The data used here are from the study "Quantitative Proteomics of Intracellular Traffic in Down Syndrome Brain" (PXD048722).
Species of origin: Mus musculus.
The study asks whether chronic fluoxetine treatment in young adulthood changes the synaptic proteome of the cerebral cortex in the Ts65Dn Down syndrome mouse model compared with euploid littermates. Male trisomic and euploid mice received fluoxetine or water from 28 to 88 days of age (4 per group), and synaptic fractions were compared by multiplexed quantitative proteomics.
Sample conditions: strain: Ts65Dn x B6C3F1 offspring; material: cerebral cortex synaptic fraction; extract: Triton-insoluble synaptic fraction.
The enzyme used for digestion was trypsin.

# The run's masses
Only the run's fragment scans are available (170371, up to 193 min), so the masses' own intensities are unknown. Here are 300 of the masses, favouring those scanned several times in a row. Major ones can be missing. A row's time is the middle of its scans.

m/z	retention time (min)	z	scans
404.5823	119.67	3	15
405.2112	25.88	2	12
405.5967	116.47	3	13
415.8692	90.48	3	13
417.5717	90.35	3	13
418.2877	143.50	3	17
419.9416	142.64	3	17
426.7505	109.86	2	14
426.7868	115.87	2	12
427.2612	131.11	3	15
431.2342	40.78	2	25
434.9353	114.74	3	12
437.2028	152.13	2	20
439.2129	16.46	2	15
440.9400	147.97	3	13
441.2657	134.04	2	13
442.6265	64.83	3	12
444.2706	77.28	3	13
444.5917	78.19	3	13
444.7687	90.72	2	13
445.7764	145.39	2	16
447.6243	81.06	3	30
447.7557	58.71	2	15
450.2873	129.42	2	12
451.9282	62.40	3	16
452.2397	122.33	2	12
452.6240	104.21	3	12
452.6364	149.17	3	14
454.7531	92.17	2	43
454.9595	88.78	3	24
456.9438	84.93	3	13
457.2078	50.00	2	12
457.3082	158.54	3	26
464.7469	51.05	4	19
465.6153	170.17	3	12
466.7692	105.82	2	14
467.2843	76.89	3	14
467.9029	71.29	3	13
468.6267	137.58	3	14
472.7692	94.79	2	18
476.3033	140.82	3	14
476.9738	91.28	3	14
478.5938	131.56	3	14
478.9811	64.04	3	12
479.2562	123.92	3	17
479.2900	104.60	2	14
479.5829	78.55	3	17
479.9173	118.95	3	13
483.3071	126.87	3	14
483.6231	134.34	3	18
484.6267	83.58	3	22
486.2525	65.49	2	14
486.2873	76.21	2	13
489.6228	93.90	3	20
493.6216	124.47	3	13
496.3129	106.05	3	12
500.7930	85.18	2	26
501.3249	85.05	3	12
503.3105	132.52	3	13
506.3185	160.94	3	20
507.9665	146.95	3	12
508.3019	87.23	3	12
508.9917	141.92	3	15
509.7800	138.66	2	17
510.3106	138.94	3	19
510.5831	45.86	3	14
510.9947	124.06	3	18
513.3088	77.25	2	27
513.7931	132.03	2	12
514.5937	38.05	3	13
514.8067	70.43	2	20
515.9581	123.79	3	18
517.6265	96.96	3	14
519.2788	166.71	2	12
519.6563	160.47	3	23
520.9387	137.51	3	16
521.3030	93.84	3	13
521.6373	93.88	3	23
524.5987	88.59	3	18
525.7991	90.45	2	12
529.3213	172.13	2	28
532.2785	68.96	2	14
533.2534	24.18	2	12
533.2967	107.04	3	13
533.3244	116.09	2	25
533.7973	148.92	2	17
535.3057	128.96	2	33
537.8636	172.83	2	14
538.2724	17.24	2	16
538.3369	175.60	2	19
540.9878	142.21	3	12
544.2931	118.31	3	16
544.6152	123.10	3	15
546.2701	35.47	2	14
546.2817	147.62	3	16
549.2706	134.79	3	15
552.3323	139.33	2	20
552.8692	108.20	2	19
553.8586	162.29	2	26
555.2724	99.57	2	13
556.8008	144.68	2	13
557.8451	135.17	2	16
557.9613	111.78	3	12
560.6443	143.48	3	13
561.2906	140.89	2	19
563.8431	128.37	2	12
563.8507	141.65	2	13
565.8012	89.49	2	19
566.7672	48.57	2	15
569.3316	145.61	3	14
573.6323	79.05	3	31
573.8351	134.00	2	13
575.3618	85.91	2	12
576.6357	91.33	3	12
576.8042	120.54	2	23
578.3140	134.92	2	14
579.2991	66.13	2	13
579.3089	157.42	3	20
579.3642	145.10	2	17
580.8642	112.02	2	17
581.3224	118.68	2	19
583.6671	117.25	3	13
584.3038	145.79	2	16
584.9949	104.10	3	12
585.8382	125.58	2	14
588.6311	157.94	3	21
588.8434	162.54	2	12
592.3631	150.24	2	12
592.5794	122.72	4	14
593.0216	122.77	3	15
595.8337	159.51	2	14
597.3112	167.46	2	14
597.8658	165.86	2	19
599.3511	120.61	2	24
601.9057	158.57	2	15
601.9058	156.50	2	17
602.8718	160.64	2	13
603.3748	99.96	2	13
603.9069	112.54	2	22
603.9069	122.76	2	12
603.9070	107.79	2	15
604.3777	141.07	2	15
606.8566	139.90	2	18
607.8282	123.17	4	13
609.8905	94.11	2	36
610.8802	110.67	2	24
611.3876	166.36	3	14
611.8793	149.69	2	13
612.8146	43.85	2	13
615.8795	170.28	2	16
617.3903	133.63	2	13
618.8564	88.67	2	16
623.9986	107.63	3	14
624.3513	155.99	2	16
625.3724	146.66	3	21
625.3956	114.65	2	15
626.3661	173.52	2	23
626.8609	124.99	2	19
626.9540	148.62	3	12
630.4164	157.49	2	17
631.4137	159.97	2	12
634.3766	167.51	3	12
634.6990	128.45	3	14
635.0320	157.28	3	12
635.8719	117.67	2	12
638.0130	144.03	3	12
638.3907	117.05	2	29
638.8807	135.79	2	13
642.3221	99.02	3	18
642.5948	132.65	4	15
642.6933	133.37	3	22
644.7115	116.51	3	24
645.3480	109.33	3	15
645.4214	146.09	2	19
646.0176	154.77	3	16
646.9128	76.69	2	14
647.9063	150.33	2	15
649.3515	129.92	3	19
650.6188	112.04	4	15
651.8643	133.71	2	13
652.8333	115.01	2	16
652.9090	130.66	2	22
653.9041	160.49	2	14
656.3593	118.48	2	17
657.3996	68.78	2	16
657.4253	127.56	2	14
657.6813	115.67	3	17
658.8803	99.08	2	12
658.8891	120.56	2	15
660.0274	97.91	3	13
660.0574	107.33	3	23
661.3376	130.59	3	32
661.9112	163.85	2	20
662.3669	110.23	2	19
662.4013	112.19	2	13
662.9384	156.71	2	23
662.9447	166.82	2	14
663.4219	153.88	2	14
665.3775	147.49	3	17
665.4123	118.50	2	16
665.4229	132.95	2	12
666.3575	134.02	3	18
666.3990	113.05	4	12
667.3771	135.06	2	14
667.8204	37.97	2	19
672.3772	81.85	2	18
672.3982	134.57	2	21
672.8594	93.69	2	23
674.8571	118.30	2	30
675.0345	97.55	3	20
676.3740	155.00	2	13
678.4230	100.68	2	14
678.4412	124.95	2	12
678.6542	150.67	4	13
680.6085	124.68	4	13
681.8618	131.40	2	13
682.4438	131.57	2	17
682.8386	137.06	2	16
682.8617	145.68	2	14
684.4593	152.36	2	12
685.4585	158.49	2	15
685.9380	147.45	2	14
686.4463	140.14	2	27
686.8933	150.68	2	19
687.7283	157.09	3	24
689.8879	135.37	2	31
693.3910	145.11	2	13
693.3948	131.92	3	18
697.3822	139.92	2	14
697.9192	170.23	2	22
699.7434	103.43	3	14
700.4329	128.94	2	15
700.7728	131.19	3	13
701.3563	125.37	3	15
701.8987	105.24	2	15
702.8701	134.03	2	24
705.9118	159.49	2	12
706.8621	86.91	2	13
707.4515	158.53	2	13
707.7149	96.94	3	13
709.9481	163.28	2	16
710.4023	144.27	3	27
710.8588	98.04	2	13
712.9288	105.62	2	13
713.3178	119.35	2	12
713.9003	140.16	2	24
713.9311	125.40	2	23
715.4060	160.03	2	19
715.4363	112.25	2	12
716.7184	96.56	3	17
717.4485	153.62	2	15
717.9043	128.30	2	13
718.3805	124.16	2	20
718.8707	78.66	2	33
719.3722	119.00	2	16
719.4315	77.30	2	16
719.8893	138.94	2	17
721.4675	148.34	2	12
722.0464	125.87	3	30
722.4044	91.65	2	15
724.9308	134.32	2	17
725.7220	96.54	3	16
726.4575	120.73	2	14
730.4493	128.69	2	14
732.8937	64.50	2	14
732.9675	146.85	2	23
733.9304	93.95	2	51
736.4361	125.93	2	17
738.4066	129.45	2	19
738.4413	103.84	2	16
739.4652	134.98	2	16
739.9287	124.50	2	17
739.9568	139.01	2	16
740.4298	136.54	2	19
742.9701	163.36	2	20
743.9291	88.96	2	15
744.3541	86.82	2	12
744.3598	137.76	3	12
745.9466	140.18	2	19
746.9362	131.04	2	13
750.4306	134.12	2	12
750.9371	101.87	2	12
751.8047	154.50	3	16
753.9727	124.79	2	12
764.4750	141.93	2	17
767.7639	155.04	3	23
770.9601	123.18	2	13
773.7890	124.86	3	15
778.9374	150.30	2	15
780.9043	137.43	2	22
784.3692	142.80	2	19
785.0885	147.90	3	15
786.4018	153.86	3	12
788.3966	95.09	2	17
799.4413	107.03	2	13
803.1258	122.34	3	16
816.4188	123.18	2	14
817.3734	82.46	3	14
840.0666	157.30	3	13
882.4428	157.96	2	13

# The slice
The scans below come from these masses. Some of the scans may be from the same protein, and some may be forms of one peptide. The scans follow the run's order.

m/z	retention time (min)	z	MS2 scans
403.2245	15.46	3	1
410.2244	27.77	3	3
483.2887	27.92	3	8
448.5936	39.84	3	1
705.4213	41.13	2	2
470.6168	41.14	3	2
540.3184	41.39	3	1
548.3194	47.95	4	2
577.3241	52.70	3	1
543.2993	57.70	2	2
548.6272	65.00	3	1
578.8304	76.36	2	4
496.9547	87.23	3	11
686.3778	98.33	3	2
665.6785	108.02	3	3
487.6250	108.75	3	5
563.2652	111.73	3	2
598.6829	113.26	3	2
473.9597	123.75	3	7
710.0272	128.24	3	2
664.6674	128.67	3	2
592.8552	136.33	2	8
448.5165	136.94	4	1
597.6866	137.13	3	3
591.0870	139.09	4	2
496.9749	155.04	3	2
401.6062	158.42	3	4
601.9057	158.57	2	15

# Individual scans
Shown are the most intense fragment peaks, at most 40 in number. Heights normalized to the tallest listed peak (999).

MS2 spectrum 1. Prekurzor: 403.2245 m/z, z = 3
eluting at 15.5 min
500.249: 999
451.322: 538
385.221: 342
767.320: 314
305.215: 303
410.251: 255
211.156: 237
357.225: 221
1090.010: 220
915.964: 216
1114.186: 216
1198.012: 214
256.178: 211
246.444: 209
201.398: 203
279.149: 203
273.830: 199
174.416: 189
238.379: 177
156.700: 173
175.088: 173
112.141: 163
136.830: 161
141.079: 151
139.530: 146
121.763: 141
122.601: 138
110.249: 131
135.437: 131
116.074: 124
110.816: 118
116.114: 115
Peak annotations:
m/z 451.322: y1
m/z 256.178: b2
m/z 385.221: b3
m/z 500.249: b4
m/z 357.225: a3
m/z 305.215: whole tag
Candidate peptides:
1. RVEDEQK[TMTpro] 95%

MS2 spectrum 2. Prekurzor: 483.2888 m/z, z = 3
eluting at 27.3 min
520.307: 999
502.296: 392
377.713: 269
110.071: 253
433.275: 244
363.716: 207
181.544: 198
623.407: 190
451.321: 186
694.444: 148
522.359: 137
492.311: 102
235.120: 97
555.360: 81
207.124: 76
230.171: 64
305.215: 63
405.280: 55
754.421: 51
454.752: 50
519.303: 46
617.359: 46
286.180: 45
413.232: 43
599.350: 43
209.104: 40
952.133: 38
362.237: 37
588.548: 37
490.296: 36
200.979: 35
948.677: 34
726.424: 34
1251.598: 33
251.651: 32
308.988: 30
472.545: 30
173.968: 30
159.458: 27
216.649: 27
Peak annotations:
m/z 451.321: y1
m/z 522.359: y2
m/z 623.407: y3
m/z 694.444: y4
m/z 362.237: b1
m/z 433.275: b2
m/z 520.307: b3
m/z 617.359: b4
m/z 754.421: b5
m/z 377.713: b5²⁺
m/z 413.232: b6²⁺
m/z 502.296: b3-H2O
m/z 599.350: b4-H2O
m/z 454.752: b7-H2O²⁺
m/z 405.280: a2
m/z 492.311: a3
m/z 726.424: a5
m/z 207.124: int PH-CO
m/z 209.104: int HA
m/z 235.120: int PH
m/z 110.071: immonium H
m/z 305.215: whole tag
Candidate peptides:
1. [TMTpro]-GASPHATAK[TMTpro] 99%

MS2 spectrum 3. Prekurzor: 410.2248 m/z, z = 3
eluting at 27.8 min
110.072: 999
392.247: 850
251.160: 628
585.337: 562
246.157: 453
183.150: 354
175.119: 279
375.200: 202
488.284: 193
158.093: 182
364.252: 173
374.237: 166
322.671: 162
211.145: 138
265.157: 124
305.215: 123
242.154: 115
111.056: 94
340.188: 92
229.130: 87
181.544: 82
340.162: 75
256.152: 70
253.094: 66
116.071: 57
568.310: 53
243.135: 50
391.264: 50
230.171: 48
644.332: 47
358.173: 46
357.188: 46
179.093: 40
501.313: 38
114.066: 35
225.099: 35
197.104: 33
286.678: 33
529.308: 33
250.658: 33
Peak annotations:
m/z 175.119: y1
m/z 246.157: y2
m/z 375.200: y3
m/z 488.284: y4
m/z 585.337: y5
m/z 392.247: b1
m/z 529.308: b2
m/z 265.157: b2²⁺
m/z 644.332: b3
m/z 322.671: b3²⁺
m/z 158.093: y1-NH3
m/z 229.130: y2-NH3
m/z 357.188: y3-H2O
m/z 358.173: y3-NH3
m/z 568.310: y5-NH3
m/z 256.152: b2-H2O²⁺
m/z 364.252: a1
m/z 501.313: a2
m/z 183.150: int PI-CO
m/z 211.145: int PI
m/z 225.099: int HD-CO
m/z 243.135: int IE
m/z 253.094: int HD
m/z 340.188: int PIE
m/z 110.072: immonium H
m/z 305.215: whole tag
Candidate peptides:
1. [TMTpro]-SHDPIEAR 99%

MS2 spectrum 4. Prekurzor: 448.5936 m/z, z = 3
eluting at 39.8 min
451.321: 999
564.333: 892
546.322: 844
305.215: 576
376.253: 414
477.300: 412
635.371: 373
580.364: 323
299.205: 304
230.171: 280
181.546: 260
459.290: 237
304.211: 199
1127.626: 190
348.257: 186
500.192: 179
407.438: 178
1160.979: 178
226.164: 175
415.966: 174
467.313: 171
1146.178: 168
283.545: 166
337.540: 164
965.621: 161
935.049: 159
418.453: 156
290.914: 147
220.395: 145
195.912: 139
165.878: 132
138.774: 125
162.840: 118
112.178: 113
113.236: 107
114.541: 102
Peak annotations:
m/z 451.321: y1
m/z 226.164: y1²⁺
m/z 580.364: y2
m/z 376.253: b1
m/z 477.300: b2
m/z 564.333: b3
m/z 635.371: b4
m/z 459.290: b2-H2O
m/z 546.322: b3-H2O
m/z 348.257: a1
m/z 305.215: whole tag
Candidate peptides:
1. [TMTpro]-ATSAEEK[TMTpro] 85%

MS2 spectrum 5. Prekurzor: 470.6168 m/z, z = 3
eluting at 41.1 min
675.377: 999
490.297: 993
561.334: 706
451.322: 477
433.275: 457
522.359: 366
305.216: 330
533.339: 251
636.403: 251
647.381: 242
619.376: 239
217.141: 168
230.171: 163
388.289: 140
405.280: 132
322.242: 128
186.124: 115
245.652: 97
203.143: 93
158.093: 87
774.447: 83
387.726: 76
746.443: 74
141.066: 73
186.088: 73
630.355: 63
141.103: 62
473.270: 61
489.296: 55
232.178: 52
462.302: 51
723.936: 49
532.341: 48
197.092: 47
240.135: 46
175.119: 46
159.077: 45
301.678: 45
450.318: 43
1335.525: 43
Peak annotations:
m/z 451.322: y1
m/z 522.359: y2
m/z 636.403: y3
m/z 489.296: y7²⁺
m/z 433.275: b1
m/z 490.297: b2
m/z 561.334: b3
m/z 675.377: b4
m/z 774.447: b5
m/z 619.376: y3-NH3
m/z 473.270: b2-NH3
m/z 405.280: a1
m/z 462.302: a2
m/z 533.339: a3
m/z 647.381: a4
m/z 158.093: int AN-CO
m/z 186.088: int AN
m/z 305.216: whole tag
Candidate peptides:
1. [TMTpro]-QGANVNAK[TMTpro] 99%

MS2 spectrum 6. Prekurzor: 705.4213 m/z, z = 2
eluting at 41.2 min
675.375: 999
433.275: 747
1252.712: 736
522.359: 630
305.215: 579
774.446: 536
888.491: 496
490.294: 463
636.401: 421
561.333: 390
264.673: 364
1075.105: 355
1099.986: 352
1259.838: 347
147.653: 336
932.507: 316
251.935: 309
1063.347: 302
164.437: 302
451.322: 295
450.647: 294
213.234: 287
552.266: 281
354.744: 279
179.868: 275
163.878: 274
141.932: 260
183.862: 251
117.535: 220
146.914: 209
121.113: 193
The same neutral mass as scan 5, in a different charge state and at about the same time. Recurring here: that scan's b1, b2, b3, b4, b5, y1, y2 and y3.
Peak annotations:
m/z 451.322: y1
m/z 522.359: y2
m/z 636.401: y3
m/z 433.275: b1
m/z 490.294: b2
m/z 561.333: b3
m/z 675.375: b4
m/z 774.446: b5
m/z 888.491: b6
m/z 305.215: whole tag
Candidate peptides:
1. [TMTpro]-QGANVNAK[TMTpro] 99%

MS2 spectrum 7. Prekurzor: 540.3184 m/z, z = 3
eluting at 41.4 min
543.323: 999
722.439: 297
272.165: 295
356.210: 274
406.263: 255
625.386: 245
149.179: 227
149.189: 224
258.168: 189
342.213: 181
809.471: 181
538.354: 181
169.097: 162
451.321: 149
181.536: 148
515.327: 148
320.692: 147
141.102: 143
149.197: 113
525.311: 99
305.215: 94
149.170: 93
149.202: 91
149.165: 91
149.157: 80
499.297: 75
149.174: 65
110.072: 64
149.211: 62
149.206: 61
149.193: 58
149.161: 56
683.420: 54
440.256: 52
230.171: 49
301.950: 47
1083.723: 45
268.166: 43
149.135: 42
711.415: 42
Peak annotations:
m/z 451.321: y1
m/z 538.354: y2
m/z 625.386: y3
m/z 722.439: y4
m/z 809.471: y5
m/z 406.263: b1
m/z 543.323: b2
m/z 272.165: b2²⁺
m/z 320.692: b3²⁺
m/z 711.415: b4
m/z 356.210: b4²⁺
m/z 525.311: b2-H2O
m/z 440.256: b6-H2O²⁺
m/z 515.327: a2
m/z 683.420: a4
m/z 141.102: int PA-CO
m/z 169.097: int PA
m/z 268.166: int PAV
m/z 110.072: immonium H
m/z 305.215: whole tag
Candidate peptides:
1. [TMTpro]-THPAVSPSSK[TMTpro] 99%

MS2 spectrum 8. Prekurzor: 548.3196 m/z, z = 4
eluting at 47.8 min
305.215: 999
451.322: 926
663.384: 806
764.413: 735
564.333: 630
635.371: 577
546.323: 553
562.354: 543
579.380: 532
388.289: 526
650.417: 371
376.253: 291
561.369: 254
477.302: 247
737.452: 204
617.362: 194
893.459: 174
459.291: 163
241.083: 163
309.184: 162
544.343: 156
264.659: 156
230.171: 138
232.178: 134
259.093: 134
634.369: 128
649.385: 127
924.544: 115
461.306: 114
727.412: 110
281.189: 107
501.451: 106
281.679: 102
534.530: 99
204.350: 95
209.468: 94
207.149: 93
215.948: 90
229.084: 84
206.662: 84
Compared with scan 4, the neutral mass is about 846.49 Da heavier. Shared peaks include that scan's b1, b2, b3, b4 and y1.
Peak annotations:
m/z 451.322: y1
m/z 579.380: y2
m/z 650.417: y3
m/z 737.452: y4
m/z 376.253: b1
m/z 477.302: b2
m/z 564.333: b3
m/z 635.371: b4
m/z 764.413: b5
m/z 893.459: b6
m/z 663.384: b7²⁺
m/z 727.412: b8²⁺
m/z 561.369: y2-H2O
m/z 562.354: y2-NH3
m/z 281.679: y2-NH3²⁺
m/z 459.291: b2-H2O
m/z 546.323: b3-H2O
m/z 617.362: b4-H2O
m/z 241.083: int EE-H2O
m/z 259.093: int EE
m/z 305.215: whole tag
Candidate peptides:
1. [TMTpro]-ATSAEEK[TMTpro]QSAQK[TMTpro] 99%

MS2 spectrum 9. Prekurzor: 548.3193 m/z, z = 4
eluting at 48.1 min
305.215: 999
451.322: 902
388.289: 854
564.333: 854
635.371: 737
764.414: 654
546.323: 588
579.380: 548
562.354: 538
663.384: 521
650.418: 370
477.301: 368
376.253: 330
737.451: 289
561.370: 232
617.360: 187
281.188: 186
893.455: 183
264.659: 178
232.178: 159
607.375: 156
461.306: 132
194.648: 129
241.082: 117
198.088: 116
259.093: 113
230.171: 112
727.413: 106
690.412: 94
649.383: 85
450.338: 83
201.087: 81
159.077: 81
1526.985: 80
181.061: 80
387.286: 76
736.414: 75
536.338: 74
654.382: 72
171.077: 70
Same precursor as scan 8 and at about the same time. Recurring here: that scan's b5, b6, b7²⁺, b8²⁺, y1, y2, y3 and y4.
Peak annotations:
m/z 451.322: y1
m/z 579.380: y2
m/z 650.418: y3
m/z 737.451: y4
m/z 376.253: b1
m/z 477.301: b2
m/z 564.333: b3
m/z 635.371: b4
m/z 764.414: b5
m/z 893.455: b6
m/z 663.384: b7²⁺
m/z 727.413: b8²⁺
m/z 561.370: y2-H2O
m/z 562.354: y2-NH3
m/z 546.323: b3-H2O
m/z 617.360: b4-H2O
m/z 654.382: b7-H2O²⁺
m/z 536.338: a3
m/z 607.375: a4
m/z 736.414: a5
m/z 159.077: int SA
m/z 201.087: int AE
m/z 241.082: int EE-H2O
m/z 259.093: int EE
m/z 690.412: int EK[TMTpro]Q
m/z 305.215: whole tag
Candidate peptides:
1. [TMTpro]-ATSAEEK[TMTpro]QSAQK[TMTpro] 99%

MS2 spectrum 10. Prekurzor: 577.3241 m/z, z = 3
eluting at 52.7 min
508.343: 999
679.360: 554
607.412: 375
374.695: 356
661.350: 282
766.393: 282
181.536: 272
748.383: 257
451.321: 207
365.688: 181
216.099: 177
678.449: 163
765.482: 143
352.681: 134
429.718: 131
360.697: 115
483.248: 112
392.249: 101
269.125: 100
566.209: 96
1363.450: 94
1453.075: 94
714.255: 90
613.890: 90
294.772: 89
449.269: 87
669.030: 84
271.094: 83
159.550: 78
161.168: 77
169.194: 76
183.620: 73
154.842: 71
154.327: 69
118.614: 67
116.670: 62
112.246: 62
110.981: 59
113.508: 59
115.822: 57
Peak annotations:
m/z 451.321: y1
m/z 508.343: y2
m/z 607.412: y3
m/z 678.449: y4
m/z 765.482: y5
m/z 392.249: b1
m/z 449.269: b2
m/z 679.360: b4
m/z 766.393: b5
m/z 661.350: b4-H2O
m/z 748.383: b5-H2O
m/z 216.099: int SQ
Candidate peptides:
1. [TMTpro]-SGETSQASAVGK[TMTpro] 99%

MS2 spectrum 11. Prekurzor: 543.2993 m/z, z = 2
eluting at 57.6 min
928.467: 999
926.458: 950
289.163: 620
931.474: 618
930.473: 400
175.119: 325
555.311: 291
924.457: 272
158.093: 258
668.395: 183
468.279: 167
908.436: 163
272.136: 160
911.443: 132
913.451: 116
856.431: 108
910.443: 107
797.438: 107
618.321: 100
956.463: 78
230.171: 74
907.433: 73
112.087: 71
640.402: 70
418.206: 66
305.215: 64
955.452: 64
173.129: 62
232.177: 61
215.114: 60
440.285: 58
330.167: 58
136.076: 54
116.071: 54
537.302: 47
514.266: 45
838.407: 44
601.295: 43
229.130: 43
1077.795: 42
Peak annotations:
m/z 175.119: y1
m/z 289.163: y3
m/z 418.206: y4
m/z 618.321: y6
m/z 468.279: b1
m/z 555.311: b2
m/z 668.395: b3
m/z 797.438: b4
m/z 158.093: y1-NH3
m/z 215.114: y2-NH3
m/z 272.136: y3-NH3
m/z 514.266: y5-NH3
m/z 601.295: y6-NH3
m/z 537.302: b2-H2O
m/z 440.285: a1
m/z 640.402: a3
m/z 330.167: int SLE
m/z 112.087: immonium R-NH3
m/z 136.076: immonium Y
m/z 305.215: whole tag
Candidate peptides:
1. [TMTpro]-YSLEGGR 98%

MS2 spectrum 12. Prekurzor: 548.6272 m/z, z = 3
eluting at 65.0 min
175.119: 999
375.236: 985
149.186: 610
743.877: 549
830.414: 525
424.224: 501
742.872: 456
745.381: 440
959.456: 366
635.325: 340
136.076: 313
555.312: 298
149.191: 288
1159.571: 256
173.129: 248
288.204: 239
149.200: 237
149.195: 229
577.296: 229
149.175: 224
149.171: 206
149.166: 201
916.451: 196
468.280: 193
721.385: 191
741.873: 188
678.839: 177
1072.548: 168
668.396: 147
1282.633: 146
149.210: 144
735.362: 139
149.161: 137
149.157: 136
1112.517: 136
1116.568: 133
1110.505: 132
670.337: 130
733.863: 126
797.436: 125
Against scan 11, the neutral mass is about 558.28 Da heavier. Shared peaks include scan 11's b1, b2, b3, b4 and y1.
Peak annotations:
m/z 175.119: y1
m/z 288.204: y2
m/z 375.236: y3
m/z 577.296: y5
m/z 424.224: y8²⁺
m/z 468.280: b1
m/z 555.312: b2
m/z 668.396: b3
m/z 797.436: b4
m/z 635.325: b9²⁺
m/z 678.839: b10²⁺
m/z 830.414: y8-NH3
m/z 959.456: y9-NH3
m/z 1072.548: y10-NH3
m/z 1159.571: y11-NH3
m/z 136.076: immonium Y
Candidate peptides:
1. [TMTpro]-YSLEGGRSDSLR 99%

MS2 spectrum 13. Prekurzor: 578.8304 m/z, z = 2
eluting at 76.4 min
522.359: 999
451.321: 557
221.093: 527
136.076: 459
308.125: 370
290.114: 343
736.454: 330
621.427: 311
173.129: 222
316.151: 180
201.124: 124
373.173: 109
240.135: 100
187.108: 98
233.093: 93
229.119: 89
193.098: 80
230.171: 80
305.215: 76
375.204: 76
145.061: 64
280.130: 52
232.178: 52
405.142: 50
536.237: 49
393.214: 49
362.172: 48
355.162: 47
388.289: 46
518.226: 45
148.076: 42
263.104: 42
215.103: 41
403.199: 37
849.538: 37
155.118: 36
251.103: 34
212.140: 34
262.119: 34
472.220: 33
Peak annotations:
m/z 451.321: y1
m/z 522.359: y2
m/z 621.427: y3
m/z 736.454: y4
m/z 849.538: y5
m/z 221.093: b2
m/z 308.125: b3
m/z 536.237: b5
m/z 290.114: b3-H2O
m/z 403.199: b4-H2O
m/z 518.226: b5-H2O
m/z 193.098: a2
m/z 280.130: a3
m/z 145.061: int GS
m/z 173.129: int SL-CO
m/z 187.108: int DV-CO
m/z 201.124: int SL
m/z 215.103: int DV
m/z 229.119: int LD
m/z 316.151: int SLD
m/z 373.173: int GSLD
m/z 136.076: immonium Y
m/z 305.215: whole tag
Candidate peptides:
1. YGSLDVAK[TMTpro] 99%

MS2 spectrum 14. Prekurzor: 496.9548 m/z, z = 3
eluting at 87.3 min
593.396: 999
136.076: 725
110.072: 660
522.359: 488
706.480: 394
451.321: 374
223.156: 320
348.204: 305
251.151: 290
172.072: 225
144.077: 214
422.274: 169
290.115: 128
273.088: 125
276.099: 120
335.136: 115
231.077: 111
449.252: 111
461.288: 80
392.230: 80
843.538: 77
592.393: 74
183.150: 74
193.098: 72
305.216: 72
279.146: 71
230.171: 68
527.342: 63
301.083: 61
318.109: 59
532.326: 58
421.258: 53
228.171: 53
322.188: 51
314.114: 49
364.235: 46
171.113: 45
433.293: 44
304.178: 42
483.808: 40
Peak annotations:
m/z 451.321: y1
m/z 522.359: y2
m/z 593.396: y3
m/z 706.480: y4
m/z 843.538: y5
m/z 422.274: y5²⁺
m/z 527.342: y7²⁺
m/z 172.072: b2
m/z 335.136: b3
m/z 318.109: b3-NH3
m/z 144.077: a2
m/z 223.156: int LH-CO
m/z 251.151: int LH
m/z 322.188: int HIA
m/z 348.204: int PLH
m/z 364.235: int LHI
m/z 449.252: int TPLH
m/z 461.288: int PLHI
m/z 532.326: int PLHIA
m/z 110.072: immonium H
m/z 136.076: immonium Y
m/z 305.216: whole tag
Candidate peptides:
1. NGYTPLHIAAK[TMTpro] 99%

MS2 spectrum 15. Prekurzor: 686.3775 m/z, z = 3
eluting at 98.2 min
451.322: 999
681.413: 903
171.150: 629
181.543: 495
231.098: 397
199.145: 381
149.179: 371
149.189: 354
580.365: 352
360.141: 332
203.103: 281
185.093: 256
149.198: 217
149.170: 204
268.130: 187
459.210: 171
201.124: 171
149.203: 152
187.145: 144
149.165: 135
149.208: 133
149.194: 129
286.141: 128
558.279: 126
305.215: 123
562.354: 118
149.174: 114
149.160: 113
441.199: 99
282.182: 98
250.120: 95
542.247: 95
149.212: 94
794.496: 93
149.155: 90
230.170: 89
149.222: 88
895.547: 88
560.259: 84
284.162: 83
Peak annotations:
m/z 451.322: y1
m/z 580.365: y2
m/z 681.413: y3
m/z 794.496: y4
m/z 895.547: y5
m/z 199.145: b2
m/z 558.279: b5
m/z 562.354: y2-H2O
m/z 282.182: b3-H2O
m/z 171.150: a2
m/z 185.093: int TT-H2O
m/z 201.124: int VT
m/z 203.103: int TT
m/z 231.098: int TE
m/z 360.141: int TEE
m/z 459.210: int VTEE
m/z 305.215: whole tag
Candidate peptides:
1. VVTEEVTTTTTTITEK[TMTpro] 90%

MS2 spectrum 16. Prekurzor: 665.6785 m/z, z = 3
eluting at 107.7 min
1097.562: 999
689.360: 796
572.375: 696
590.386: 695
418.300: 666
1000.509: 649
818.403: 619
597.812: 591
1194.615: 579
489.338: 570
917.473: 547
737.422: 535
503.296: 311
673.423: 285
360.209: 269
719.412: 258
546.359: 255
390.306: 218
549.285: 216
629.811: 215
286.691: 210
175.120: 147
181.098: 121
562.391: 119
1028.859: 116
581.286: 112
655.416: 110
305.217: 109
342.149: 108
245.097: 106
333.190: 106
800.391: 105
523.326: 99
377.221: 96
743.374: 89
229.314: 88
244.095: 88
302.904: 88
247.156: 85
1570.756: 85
Peak annotations:
m/z 175.120: y1
m/z 333.190: y3
m/z 503.296: y5
m/z 689.360: y7
m/z 818.403: y8
m/z 917.473: y9
m/z 581.286: y11²⁺
m/z 629.811: y12²⁺
m/z 418.300: b1
m/z 489.338: b2
m/z 590.386: b3
m/z 737.422: b4
m/z 800.391: y8-H2O
m/z 1000.509: y10-CH4SO
m/z 1097.562: y11-CH4SO
m/z 549.285: y11-CH4SO²⁺
m/z 1194.615: y12-CH4SO
m/z 597.812: y12-CH4SO²⁺
m/z 572.375: b3-H2O
m/z 673.423: b4-CH4SO
m/z 719.412: b4-H2O
m/z 390.306: a1
m/z 562.391: a3
m/z 244.095: int GEG
m/z 245.097: int M[Oxidation]P
m/z 342.149: int M[Oxidation]PP
m/z 305.217: whole tag
Candidate peptides:
1. [TMTpro]-LATM[Oxidation]PPM[Oxidation]VEGEGLASR 99%

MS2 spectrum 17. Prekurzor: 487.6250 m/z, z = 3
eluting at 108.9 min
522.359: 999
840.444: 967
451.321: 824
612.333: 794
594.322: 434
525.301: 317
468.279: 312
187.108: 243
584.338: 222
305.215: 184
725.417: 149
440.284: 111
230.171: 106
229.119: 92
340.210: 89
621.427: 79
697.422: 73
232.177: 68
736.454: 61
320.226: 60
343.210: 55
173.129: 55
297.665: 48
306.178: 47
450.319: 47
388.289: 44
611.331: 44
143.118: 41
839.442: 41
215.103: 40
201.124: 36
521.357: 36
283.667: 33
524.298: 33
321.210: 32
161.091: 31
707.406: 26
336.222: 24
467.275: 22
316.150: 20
Against scan 13, the neutral mass is about 304.21 Da heavier. Recurring here: scan 13's y1, y2, y3 and y4. Shifted by that mass: scan 13's b2 to 525.301, b3 to 612.333, b5 to 840.444.
Peak annotations:
m/z 451.321: y1
m/z 522.359: y2
m/z 621.427: y3
m/z 736.454: y4
m/z 468.279: b1
m/z 525.301: b2
m/z 612.333: b3
m/z 725.417: b4
m/z 840.444: b5
m/z 594.322: b3-H2O
m/z 707.406: b4-H2O
m/z 440.284: a1
m/z 584.338: a3
m/z 697.422: a4
m/z 173.129: int SL-CO
m/z 187.108: int DV-CO
m/z 201.124: int SL
m/z 215.103: int DV
m/z 229.119: int LD
m/z 316.150: int SLD
m/z 305.215: whole tag
Candidate peptides:
1. [TMTpro]-YGSLDVAK[TMTpro] 99%

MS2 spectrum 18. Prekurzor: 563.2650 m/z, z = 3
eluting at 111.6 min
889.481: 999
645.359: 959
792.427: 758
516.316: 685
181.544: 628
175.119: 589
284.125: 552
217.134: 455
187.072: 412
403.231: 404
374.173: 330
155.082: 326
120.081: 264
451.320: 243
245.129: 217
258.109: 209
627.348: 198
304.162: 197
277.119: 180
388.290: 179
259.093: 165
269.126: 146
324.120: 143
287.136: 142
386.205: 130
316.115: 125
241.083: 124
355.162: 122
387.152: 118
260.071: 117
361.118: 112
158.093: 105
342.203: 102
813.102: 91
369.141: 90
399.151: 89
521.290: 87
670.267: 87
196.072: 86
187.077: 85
Peak annotations:
m/z 175.119: y1
m/z 304.162: y2
m/z 403.231: y3
m/z 516.316: y4
m/z 645.359: y5
m/z 792.427: y6
m/z 889.481: y7
m/z 258.109: b3
m/z 387.152: b4
m/z 670.267: b7
m/z 158.093: y1-NH3
m/z 287.136: y2-NH3
m/z 386.205: y3-NH3
m/z 627.348: y5-H2O
m/z 369.141: b4-H2O
m/z 155.082: int PG
m/z 187.072: int GE
m/z 217.134: int PF-CO
m/z 241.083: int EE-H2O
m/z 245.129: int PF
m/z 259.093: int EE
m/z 277.119: int FE
m/z 284.125: int EPG
m/z 316.115: int GEE
m/z 342.203: int EIV
m/z 374.173: int EPF
m/z 120.081: immonium F
Candidate peptides:
1. AGEEEPGEPFEIVER 99%

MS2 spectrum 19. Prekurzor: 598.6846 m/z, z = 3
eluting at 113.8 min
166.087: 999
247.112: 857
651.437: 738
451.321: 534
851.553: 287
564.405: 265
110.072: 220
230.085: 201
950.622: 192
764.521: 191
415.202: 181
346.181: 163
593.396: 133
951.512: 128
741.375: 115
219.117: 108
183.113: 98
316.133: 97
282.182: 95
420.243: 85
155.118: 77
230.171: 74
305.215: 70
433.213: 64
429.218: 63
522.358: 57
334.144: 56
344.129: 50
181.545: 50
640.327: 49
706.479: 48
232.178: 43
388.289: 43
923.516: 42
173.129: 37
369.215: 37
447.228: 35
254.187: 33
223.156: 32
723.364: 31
Compared with scan 14, this peptide measures about 305.19 Da heavier. Recurring here: scan 14's y1, y2, y3 and y4. Moved by the same mass: that scan's b3 to 640.327.
Peak annotations:
m/z 451.321: y1
m/z 522.358: y2
m/z 593.396: y3
m/z 706.479: y4
m/z 420.243: b1
m/z 640.327: b3
m/z 741.375: b4
m/z 951.512: b6
m/z 723.364: b4-H2O
m/z 923.516: a6
m/z 110.072: immonium H
m/z 305.215: whole tag
Candidate peptides:
1. [TMTpro]-N[Deamidated]GYTPLHIAAK[TMTpro] 99%

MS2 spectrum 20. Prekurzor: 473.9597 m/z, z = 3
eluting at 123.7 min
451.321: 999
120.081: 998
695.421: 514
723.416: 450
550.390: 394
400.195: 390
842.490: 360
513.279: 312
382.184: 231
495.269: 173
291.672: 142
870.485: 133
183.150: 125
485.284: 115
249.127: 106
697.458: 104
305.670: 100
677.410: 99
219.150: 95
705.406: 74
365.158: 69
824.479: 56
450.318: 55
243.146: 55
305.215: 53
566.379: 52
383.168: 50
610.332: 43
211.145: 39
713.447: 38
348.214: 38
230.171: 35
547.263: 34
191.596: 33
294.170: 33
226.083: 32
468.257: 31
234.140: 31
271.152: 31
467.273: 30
Peak annotations:
m/z 451.321: y1
m/z 550.390: y2
m/z 697.458: y3
m/z 400.195: b3
m/z 513.279: b4
m/z 610.332: b5
m/z 305.670: b5²⁺
m/z 723.416: b6
m/z 870.485: b7
m/z 485.284: b8²⁺
m/z 226.083: b2-H2O
m/z 382.184: b3-H2O
m/z 383.168: b3-NH3
m/z 191.596: b3-H2O²⁺
m/z 495.269: b4-H2O
m/z 705.406: b6-H2O
m/z 695.421: a6
m/z 842.490: a7
m/z 183.150: int LP-CO
m/z 211.145: int LP
m/z 271.152: int NR
m/z 120.081: immonium F
m/z 305.215: whole tag
Candidate peptides:
1. ENRLPLFVK[TMTpro] 99%

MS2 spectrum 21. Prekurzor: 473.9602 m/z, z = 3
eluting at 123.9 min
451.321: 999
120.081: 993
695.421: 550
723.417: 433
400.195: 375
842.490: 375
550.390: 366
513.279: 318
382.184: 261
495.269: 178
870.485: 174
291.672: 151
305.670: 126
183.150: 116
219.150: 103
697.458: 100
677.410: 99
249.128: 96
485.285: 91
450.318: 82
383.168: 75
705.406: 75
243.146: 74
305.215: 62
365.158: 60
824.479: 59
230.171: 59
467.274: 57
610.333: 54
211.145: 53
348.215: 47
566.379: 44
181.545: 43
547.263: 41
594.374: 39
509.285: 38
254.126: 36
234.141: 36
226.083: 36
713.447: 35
The same precursor as scan 20 and at about the same time. Shared peaks include scan 20's b5, b5²⁺, b6, b7, b8²⁺, y1, y2 and y3.
Peak annotations:
m/z 451.321: y1
m/z 550.390: y2
m/z 697.458: y3
m/z 400.195: b3
m/z 513.279: b4
m/z 610.333: b5
m/z 305.670: b5²⁺
m/z 723.417: b6
m/z 870.485: b7
m/z 485.285: b8²⁺
m/z 226.083: b2-H2O
m/z 382.184: b3-H2O
m/z 383.168: b3-NH3
m/z 495.269: b4-H2O
m/z 705.406: b6-H2O
m/z 695.421: a6
m/z 842.490: a7
m/z 183.150: int LP-CO
m/z 211.145: int LP
m/z 120.081: immonium F
m/z 305.215: whole tag
Candidate peptides:
1. ENRLPLFVK[TMTpro] 99%

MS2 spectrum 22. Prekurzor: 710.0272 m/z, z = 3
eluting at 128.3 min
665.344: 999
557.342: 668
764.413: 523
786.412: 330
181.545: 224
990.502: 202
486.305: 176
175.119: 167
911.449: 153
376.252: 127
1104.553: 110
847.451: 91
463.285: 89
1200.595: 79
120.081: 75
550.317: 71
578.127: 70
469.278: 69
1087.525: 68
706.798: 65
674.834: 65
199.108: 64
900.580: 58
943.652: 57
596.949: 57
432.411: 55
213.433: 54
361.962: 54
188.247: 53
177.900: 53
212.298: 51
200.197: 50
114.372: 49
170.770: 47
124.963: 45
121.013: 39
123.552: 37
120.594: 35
Peak annotations:
m/z 175.119: y1
m/z 486.305: y4
m/z 557.342: y5
m/z 786.412: y8
m/z 990.502: y10
m/z 1104.553: y11
m/z 376.252: b1
m/z 463.285: b2
m/z 550.317: b3
m/z 665.344: b4
m/z 764.413: b5
m/z 911.449: b6
m/z 469.278: y4-NH3
m/z 1087.525: y11-NH3
m/z 1200.595: y12-NH3
m/z 847.451: b6-CH4SO
m/z 199.108: int PT
m/z 120.081: immonium F
Candidate peptides:
1. [TMTpro]-ASSDVM[Oxidation]LNGFGGDAPTLR 99%

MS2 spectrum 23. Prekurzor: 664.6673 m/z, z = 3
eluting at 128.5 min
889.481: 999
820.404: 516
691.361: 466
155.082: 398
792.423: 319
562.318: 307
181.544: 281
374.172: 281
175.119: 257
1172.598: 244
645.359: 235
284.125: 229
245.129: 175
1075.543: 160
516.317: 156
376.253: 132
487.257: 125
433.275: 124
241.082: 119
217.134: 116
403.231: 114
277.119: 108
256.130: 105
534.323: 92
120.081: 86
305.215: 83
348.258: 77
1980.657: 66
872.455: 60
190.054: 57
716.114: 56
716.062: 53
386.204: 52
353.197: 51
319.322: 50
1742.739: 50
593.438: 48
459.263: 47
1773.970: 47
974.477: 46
Relative to scan 18, the neutral mass is about 304.21 Da heavier. Shared peaks include scan 18's y1, y3, y4, y5, y6 and y7. Moved by the same mass: scan 18's b3 to 562.318, b4 to 691.361, b7 to 974.477.
Peak annotations:
m/z 175.119: y1
m/z 403.231: y3
m/z 516.317: y4
m/z 645.359: y5
m/z 792.423: y6
m/z 889.481: y7
m/z 1075.543: y9
m/z 1172.598: y10
m/z 376.253: b1
m/z 433.275: b2
m/z 562.318: b3
m/z 691.361: b4
m/z 820.404: b5
m/z 974.477: b7
m/z 386.204: y3-NH3
m/z 872.455: y7-NH3
m/z 348.258: a1
m/z 534.323: a3
m/z 155.082: int PG
m/z 217.134: int PF-CO
m/z 245.129: int PF
m/z 277.119: int FE
m/z 284.125: int EPG
m/z 374.172: int EPF
m/z 487.257: int PFEI
m/z 120.081: immonium F
m/z 305.215: whole tag
Candidate peptides:
1. [TMTpro]-AGEEEPGEPFEIVER 99%

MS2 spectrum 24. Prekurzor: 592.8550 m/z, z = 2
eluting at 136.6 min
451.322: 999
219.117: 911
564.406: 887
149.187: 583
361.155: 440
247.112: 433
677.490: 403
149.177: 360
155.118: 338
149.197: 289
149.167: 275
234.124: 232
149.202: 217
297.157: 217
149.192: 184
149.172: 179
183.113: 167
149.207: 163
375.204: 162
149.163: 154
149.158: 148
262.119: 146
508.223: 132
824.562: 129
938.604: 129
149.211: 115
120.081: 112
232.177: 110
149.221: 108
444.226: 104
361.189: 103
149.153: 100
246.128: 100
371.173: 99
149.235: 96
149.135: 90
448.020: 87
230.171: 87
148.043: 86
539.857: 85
Peak annotations:
m/z 451.322: y1
m/z 564.406: y2
m/z 677.490: y3
m/z 824.562: y4
m/z 938.604: y5
m/z 247.112: b2
m/z 361.155: b3
m/z 508.223: b4
m/z 183.113: b2-CH4SO
m/z 297.157: b3-CH4SO
m/z 444.226: b4-CH4SO
m/z 219.117: a2
m/z 234.124: int NF-CO
m/z 262.119: int NF
m/z 361.189: int VNF
m/z 375.204: int NFL
m/z 120.081: immonium F
Candidate peptides:
1. M[Oxidation]VNFLLK[TMTpro] 99%

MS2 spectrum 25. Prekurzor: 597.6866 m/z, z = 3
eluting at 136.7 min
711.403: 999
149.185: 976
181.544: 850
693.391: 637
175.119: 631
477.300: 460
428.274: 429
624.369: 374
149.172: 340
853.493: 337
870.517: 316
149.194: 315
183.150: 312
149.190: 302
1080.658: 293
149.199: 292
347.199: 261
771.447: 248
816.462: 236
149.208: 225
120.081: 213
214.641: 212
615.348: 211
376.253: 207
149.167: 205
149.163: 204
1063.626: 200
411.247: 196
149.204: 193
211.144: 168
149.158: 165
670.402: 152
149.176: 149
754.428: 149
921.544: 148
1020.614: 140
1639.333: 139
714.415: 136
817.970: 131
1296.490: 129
Peak annotations:
m/z 175.119: y1
m/z 428.274: y3
m/z 214.641: y3²⁺
m/z 670.402: y5
m/z 771.447: y6
m/z 870.517: y7
m/z 1080.658: y9
m/z 376.253: b1
m/z 477.300: b2
m/z 624.369: b3
m/z 711.403: b4
m/z 921.544: b6
m/z 1020.614: b7
m/z 411.247: y3-NH3
m/z 754.428: y6-NH3
m/z 853.493: y7-NH3
m/z 1063.626: y9-NH3
m/z 693.391: b4-H2O
m/z 183.150: int PI-CO
m/z 211.144: int PI
m/z 120.081: immonium F
Candidate peptides:
1. [TMTpro]-ATFSPIVTLEPRR 99%

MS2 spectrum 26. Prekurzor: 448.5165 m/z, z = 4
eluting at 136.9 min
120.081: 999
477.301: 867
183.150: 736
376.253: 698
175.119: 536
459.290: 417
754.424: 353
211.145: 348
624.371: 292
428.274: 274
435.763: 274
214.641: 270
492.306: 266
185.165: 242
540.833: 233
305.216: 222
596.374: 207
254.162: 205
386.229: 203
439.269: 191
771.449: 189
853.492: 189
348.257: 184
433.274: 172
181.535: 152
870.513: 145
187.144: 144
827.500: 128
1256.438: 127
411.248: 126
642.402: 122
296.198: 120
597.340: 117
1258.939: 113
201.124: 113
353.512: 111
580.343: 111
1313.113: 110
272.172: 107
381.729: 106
The same neutral mass as scan 25, in a different charge state and at about the same time. Recurring here: that scan's b1, b2, b3, y1, y3, y3²⁺, y6 and y7.
Peak annotations:
m/z 175.119: y1
m/z 428.274: y3
m/z 214.641: y3²⁺
m/z 771.449: y6
m/z 386.229: y6²⁺
m/z 870.513: y7
m/z 435.763: y7²⁺
m/z 492.306: y8²⁺
m/z 540.833: y9²⁺
m/z 376.253: b1
m/z 477.301: b2
m/z 624.371: b3
m/z 411.248: y3-NH3
m/z 754.424: y6-NH3
m/z 853.492: y7-NH3
m/z 459.290: b2-H2O
m/z 348.257: a1
m/z 596.374: a3
m/z 183.150: int PI-CO
m/z 201.124: int VT
m/z 211.145: int PI
m/z 254.162: int PR
m/z 120.081: immonium F
m/z 305.216: whole tag
Candidate peptides:
1. [TMTpro]-ATFSPIVTLEPRR 99%

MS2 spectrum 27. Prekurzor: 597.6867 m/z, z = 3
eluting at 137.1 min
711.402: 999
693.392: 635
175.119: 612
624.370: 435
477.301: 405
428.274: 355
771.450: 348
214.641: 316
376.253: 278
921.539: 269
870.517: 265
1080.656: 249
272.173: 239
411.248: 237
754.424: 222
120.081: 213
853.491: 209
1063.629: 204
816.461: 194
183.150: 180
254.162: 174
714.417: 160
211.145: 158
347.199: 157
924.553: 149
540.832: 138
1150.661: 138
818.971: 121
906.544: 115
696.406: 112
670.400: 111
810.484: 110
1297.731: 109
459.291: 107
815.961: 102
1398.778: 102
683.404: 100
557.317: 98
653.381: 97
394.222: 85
Same precursor as scan 25 and at about the same time. Shared peaks include scan 25's b6, y1, y3, y3²⁺, y5, y6, y7 and y9.
Peak annotations:
m/z 175.119: y1
m/z 428.274: y3
m/z 214.641: y3²⁺
m/z 557.317: y4
m/z 670.400: y5
m/z 771.450: y6
m/z 870.517: y7
m/z 1080.656: y9
m/z 540.832: y9²⁺
m/z 376.253: b1
m/z 477.301: b2
m/z 624.370: b3
m/z 711.402: b4
m/z 921.539: b6
m/z 411.248: y3-NH3
m/z 653.381: y5-NH3
m/z 754.424: y6-NH3
m/z 853.491: y7-NH3
m/z 1063.629: y9-NH3
m/z 1150.661: y10-NH3
m/z 1297.731: y11-NH3
m/z 1398.778: y12-NH3
m/z 459.291: b2-H2O
m/z 693.392: b4-H2O
m/z 683.404: a4
m/z 183.150: int PI-CO
m/z 211.145: int PI
m/z 254.162: int PR
m/z 120.081: immonium F
Candidate peptides:
1. [TMTpro]-ATFSPIVTLEPRR 99%

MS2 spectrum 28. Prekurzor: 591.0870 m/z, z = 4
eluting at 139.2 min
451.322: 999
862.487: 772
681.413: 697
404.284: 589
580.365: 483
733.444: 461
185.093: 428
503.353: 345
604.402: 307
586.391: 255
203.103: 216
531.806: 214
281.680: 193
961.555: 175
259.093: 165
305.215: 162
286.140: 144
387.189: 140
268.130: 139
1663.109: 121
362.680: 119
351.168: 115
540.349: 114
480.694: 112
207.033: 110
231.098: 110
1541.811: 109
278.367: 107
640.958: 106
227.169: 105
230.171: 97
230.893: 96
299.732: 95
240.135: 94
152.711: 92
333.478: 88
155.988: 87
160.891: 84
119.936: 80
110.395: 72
Relative to scan 15, the neutral mass is about 304.21 Da heavier. Recurring here: scan 15's y1, y2 and y3. Moved by the same mass: that scan's b2 to 503.353, b5 to 862.487.
Peak annotations:
m/z 451.322: y1
m/z 580.365: y2
m/z 681.413: y3
m/z 404.284: b1
m/z 503.353: b2
m/z 604.402: b3
m/z 733.444: b4
m/z 862.487: b5
m/z 961.555: b6
m/z 281.680: y2-H2O²⁺
m/z 586.391: b3-H2O
m/z 185.093: int TT-H2O
m/z 203.103: int TT
m/z 231.098: int TE
m/z 259.093: int EE
m/z 305.215: whole tag
Candidate peptides:
1. [TMTpro]-VVTEEVTTTTTTITEK[TMTpro] 99%

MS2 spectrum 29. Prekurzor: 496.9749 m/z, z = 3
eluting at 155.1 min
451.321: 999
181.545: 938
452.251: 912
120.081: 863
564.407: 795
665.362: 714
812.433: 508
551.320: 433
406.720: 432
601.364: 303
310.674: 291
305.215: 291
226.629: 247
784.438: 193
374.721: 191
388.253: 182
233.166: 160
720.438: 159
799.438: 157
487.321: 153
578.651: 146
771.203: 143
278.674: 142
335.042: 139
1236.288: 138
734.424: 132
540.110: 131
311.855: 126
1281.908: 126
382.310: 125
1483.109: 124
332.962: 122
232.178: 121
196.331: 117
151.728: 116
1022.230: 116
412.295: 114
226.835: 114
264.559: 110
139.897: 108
Compared with scan 24, this peptide measures about 304.21 Da heavier. Shared peaks include that scan's y1 and y2. Shifted by that mass: scan 24's b2 to 551.320, b3 to 665.362, b4 to 812.433.
Peak annotations:
m/z 451.321: y1
m/z 564.407: y2
m/z 452.251: b1
m/z 551.320: b2
m/z 665.362: b3
m/z 812.433: b4
m/z 487.321: b2-CH4SO
m/z 601.364: b3-CH4SO
m/z 784.438: a4
m/z 120.081: immonium F
m/z 305.215: whole tag
Candidate peptides:
1. [TMTpro]-M[Oxidation]VNFLLK[TMTpro] 99%

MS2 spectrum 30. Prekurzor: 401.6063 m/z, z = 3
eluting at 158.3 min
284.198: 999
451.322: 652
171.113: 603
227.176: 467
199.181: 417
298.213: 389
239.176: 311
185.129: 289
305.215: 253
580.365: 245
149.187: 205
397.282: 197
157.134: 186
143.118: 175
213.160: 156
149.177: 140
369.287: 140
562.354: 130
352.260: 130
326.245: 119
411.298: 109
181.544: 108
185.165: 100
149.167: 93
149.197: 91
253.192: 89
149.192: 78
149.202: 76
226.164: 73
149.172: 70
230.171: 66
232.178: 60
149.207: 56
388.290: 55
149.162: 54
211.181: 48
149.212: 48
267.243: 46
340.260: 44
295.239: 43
Peak annotations:
m/z 451.322: y1
m/z 226.164: y1²⁺
m/z 580.365: y2
m/z 171.113: b2
m/z 284.198: b3
m/z 397.282: b4
m/z 562.354: y2-H2O
m/z 143.118: a2
m/z 369.287: a4
m/z 157.134: int AL-CO
m/z 185.129: int AL
m/z 199.181: int LL-CO
m/z 227.176: int LL
m/z 298.213: int ALL
m/z 340.260: int LLL
m/z 411.298: int ALLL
m/z 305.215: whole tag
Candidate peptides:
1. VALLLLEK[TMTpro] 98%

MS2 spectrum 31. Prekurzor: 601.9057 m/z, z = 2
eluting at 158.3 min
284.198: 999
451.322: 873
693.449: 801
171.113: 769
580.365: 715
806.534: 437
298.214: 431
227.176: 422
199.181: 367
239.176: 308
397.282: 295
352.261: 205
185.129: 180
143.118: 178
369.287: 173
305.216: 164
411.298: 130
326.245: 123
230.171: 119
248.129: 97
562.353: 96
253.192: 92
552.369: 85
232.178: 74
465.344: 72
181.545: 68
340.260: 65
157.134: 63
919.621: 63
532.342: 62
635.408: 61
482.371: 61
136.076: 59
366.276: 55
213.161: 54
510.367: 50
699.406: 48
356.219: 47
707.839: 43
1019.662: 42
The same neutral mass as scan 30, in a different charge state and at about the same time. The peaks in common include scan 30's b2, b3, b4, y1 and y2.
Peak annotations:
m/z 451.322: y1
m/z 580.365: y2
m/z 693.449: y3
m/z 806.534: y4
m/z 919.621: y5
m/z 552.369: y7²⁺
m/z 171.113: b2
m/z 284.198: b3
m/z 397.282: b4
m/z 510.367: b5
m/z 562.353: y2-H2O
m/z 143.118: a2
m/z 369.287: a4
m/z 482.371: a5
m/z 157.134: int AL-CO
m/z 185.129: int AL
m/z 199.181: int LL-CO
m/z 227.176: int LL
m/z 298.214: int ALL
m/z 340.260: int LLL
m/z 356.219: int LLE
m/z 411.298: int ALLL
m/z 305.216: whole tag
Candidate peptides:
1. VALLLLEK[TMTpro] 99%

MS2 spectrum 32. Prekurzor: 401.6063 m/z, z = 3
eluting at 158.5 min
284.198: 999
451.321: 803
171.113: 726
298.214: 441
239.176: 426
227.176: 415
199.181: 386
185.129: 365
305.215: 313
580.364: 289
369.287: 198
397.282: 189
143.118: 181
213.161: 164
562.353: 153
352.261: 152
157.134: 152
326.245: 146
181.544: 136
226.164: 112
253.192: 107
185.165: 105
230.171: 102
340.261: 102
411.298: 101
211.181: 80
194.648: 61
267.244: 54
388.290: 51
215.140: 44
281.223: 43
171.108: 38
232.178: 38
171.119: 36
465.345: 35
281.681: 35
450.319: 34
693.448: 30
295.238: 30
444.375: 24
Same precursor as scan 30 and at about the same time. Shared peaks include that scan's b2, b3, b4, y1, y1²⁺ and y2.
Peak annotations:
m/z 451.321: y1
m/z 226.164: y1²⁺
m/z 580.364: y2
m/z 693.448: y3
m/z 171.113: b2
m/z 284.198: b3
m/z 397.282: b4
m/z 562.353: y2-H2O
m/z 281.681: y2-H2O²⁺
m/z 143.118: a2
m/z 369.287: a4
m/z 157.134: int AL-CO
m/z 185.129: int AL
m/z 199.181: int LL-CO
m/z 227.176: int LL
m/z 298.214: int ALL
m/z 340.261: int LLL
m/z 411.298: int ALLL
m/z 305.215: whole tag
Candidate peptides:
1. VALLLLEK[TMTpro] 99%

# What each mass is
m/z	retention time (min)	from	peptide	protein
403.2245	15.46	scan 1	RVEDEQK[TMTpro]	Ank2
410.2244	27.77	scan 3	[TMTpro]-SHDPIEAR	Ank2
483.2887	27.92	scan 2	[TMTpro]-GASPHATAK[TMTpro]	Ank2
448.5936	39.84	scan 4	[TMTpro]-ATSAEEK[TMTpro]	Ank2
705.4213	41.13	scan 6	[TMTpro]-QGANVNAK[TMTpro]	Ank2
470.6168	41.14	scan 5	[TMTpro]-QGANVNAK[TMTpro]	Ank2
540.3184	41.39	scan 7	[TMTpro]-THPAVSPSSK[TMTpro]	Ank2
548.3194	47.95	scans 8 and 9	[TMTpro]-ATSAEEK[TMTpro]QSAQK[TMTpro]	Ank2
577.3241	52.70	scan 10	[TMTpro]-SGETSQASAVGK[TMTpro]	Ank2
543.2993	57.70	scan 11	[TMTpro]-YSLEGGR	Ank2
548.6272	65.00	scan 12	[TMTpro]-YSLEGGRSDSLR	Ank2
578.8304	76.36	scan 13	YGSLDVAK[TMTpro]	Ank2
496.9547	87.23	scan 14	NGYTPLHIAAK[TMTpro]	Ank2 (or a close relative)
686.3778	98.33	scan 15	VVTEEVTTTTTTITEK[TMTpro]	Ank2
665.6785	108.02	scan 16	[TMTpro]-LATM[Oxidation]PPM[Oxidation]VEGEGLASR	Ank2
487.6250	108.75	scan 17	[TMTpro]-YGSLDVAK[TMTpro]	Ank2
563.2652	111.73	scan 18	AGEEEPGEPFEIVER	Ank2
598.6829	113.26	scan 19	[TMTpro]-N[Deamidated]GYTPLHIAAK[TMTpro]	Ank2 (or a close relative)
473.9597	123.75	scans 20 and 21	ENRLPLFVK[TMTpro]	Ank2
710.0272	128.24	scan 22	[TMTpro]-ASSDVM[Oxidation]LNGFGGDAPTLR	Ank2
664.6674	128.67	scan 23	[TMTpro]-AGEEEPGEPFEIVER	Ank2
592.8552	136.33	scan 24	M[Oxidation]VNFLLK[TMTpro]	Ank2
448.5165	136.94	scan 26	[TMTpro]-ATFSPIVTLEPRR	Ank2
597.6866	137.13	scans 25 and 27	[TMTpro]-ATFSPIVTLEPRR	Ank2
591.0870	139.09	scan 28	[TMTpro]-VVTEEVTTTTTTITEK[TMTpro]	Ank2
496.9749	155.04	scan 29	[TMTpro]-M[Oxidation]VNFLLK[TMTpro]	Ank2
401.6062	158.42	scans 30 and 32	VALLLLEK[TMTpro]	Ank2 (or a close relative)
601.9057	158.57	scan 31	VALLLLEK[TMTpro]	Ank2 (or a close relative)

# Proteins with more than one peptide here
- Scans 1, 2, 3, 4, 5, 6, 7, 8, 9, 10, 11, 12, 13, 14, 15, 16, 17, 18, 19, 20, 21, 22, 23, 24, 25, 26, 27, 28, 29, 30, 31 and 32: 20 peptides of Ankyrin-2 (Ank2, Q8C8R3). These scans cover residues 573-580, 611-638, 743-757, 815-830, 889-900, 1014-1029, 1181-1193, 1209-1226, 1303-1310, 1375-1383, 1507-1521, 1628-1639, 1648-1659, 1743-1749 and 1772-1781 of its 3898 residues. 2 of the peptides could also come from a close relative.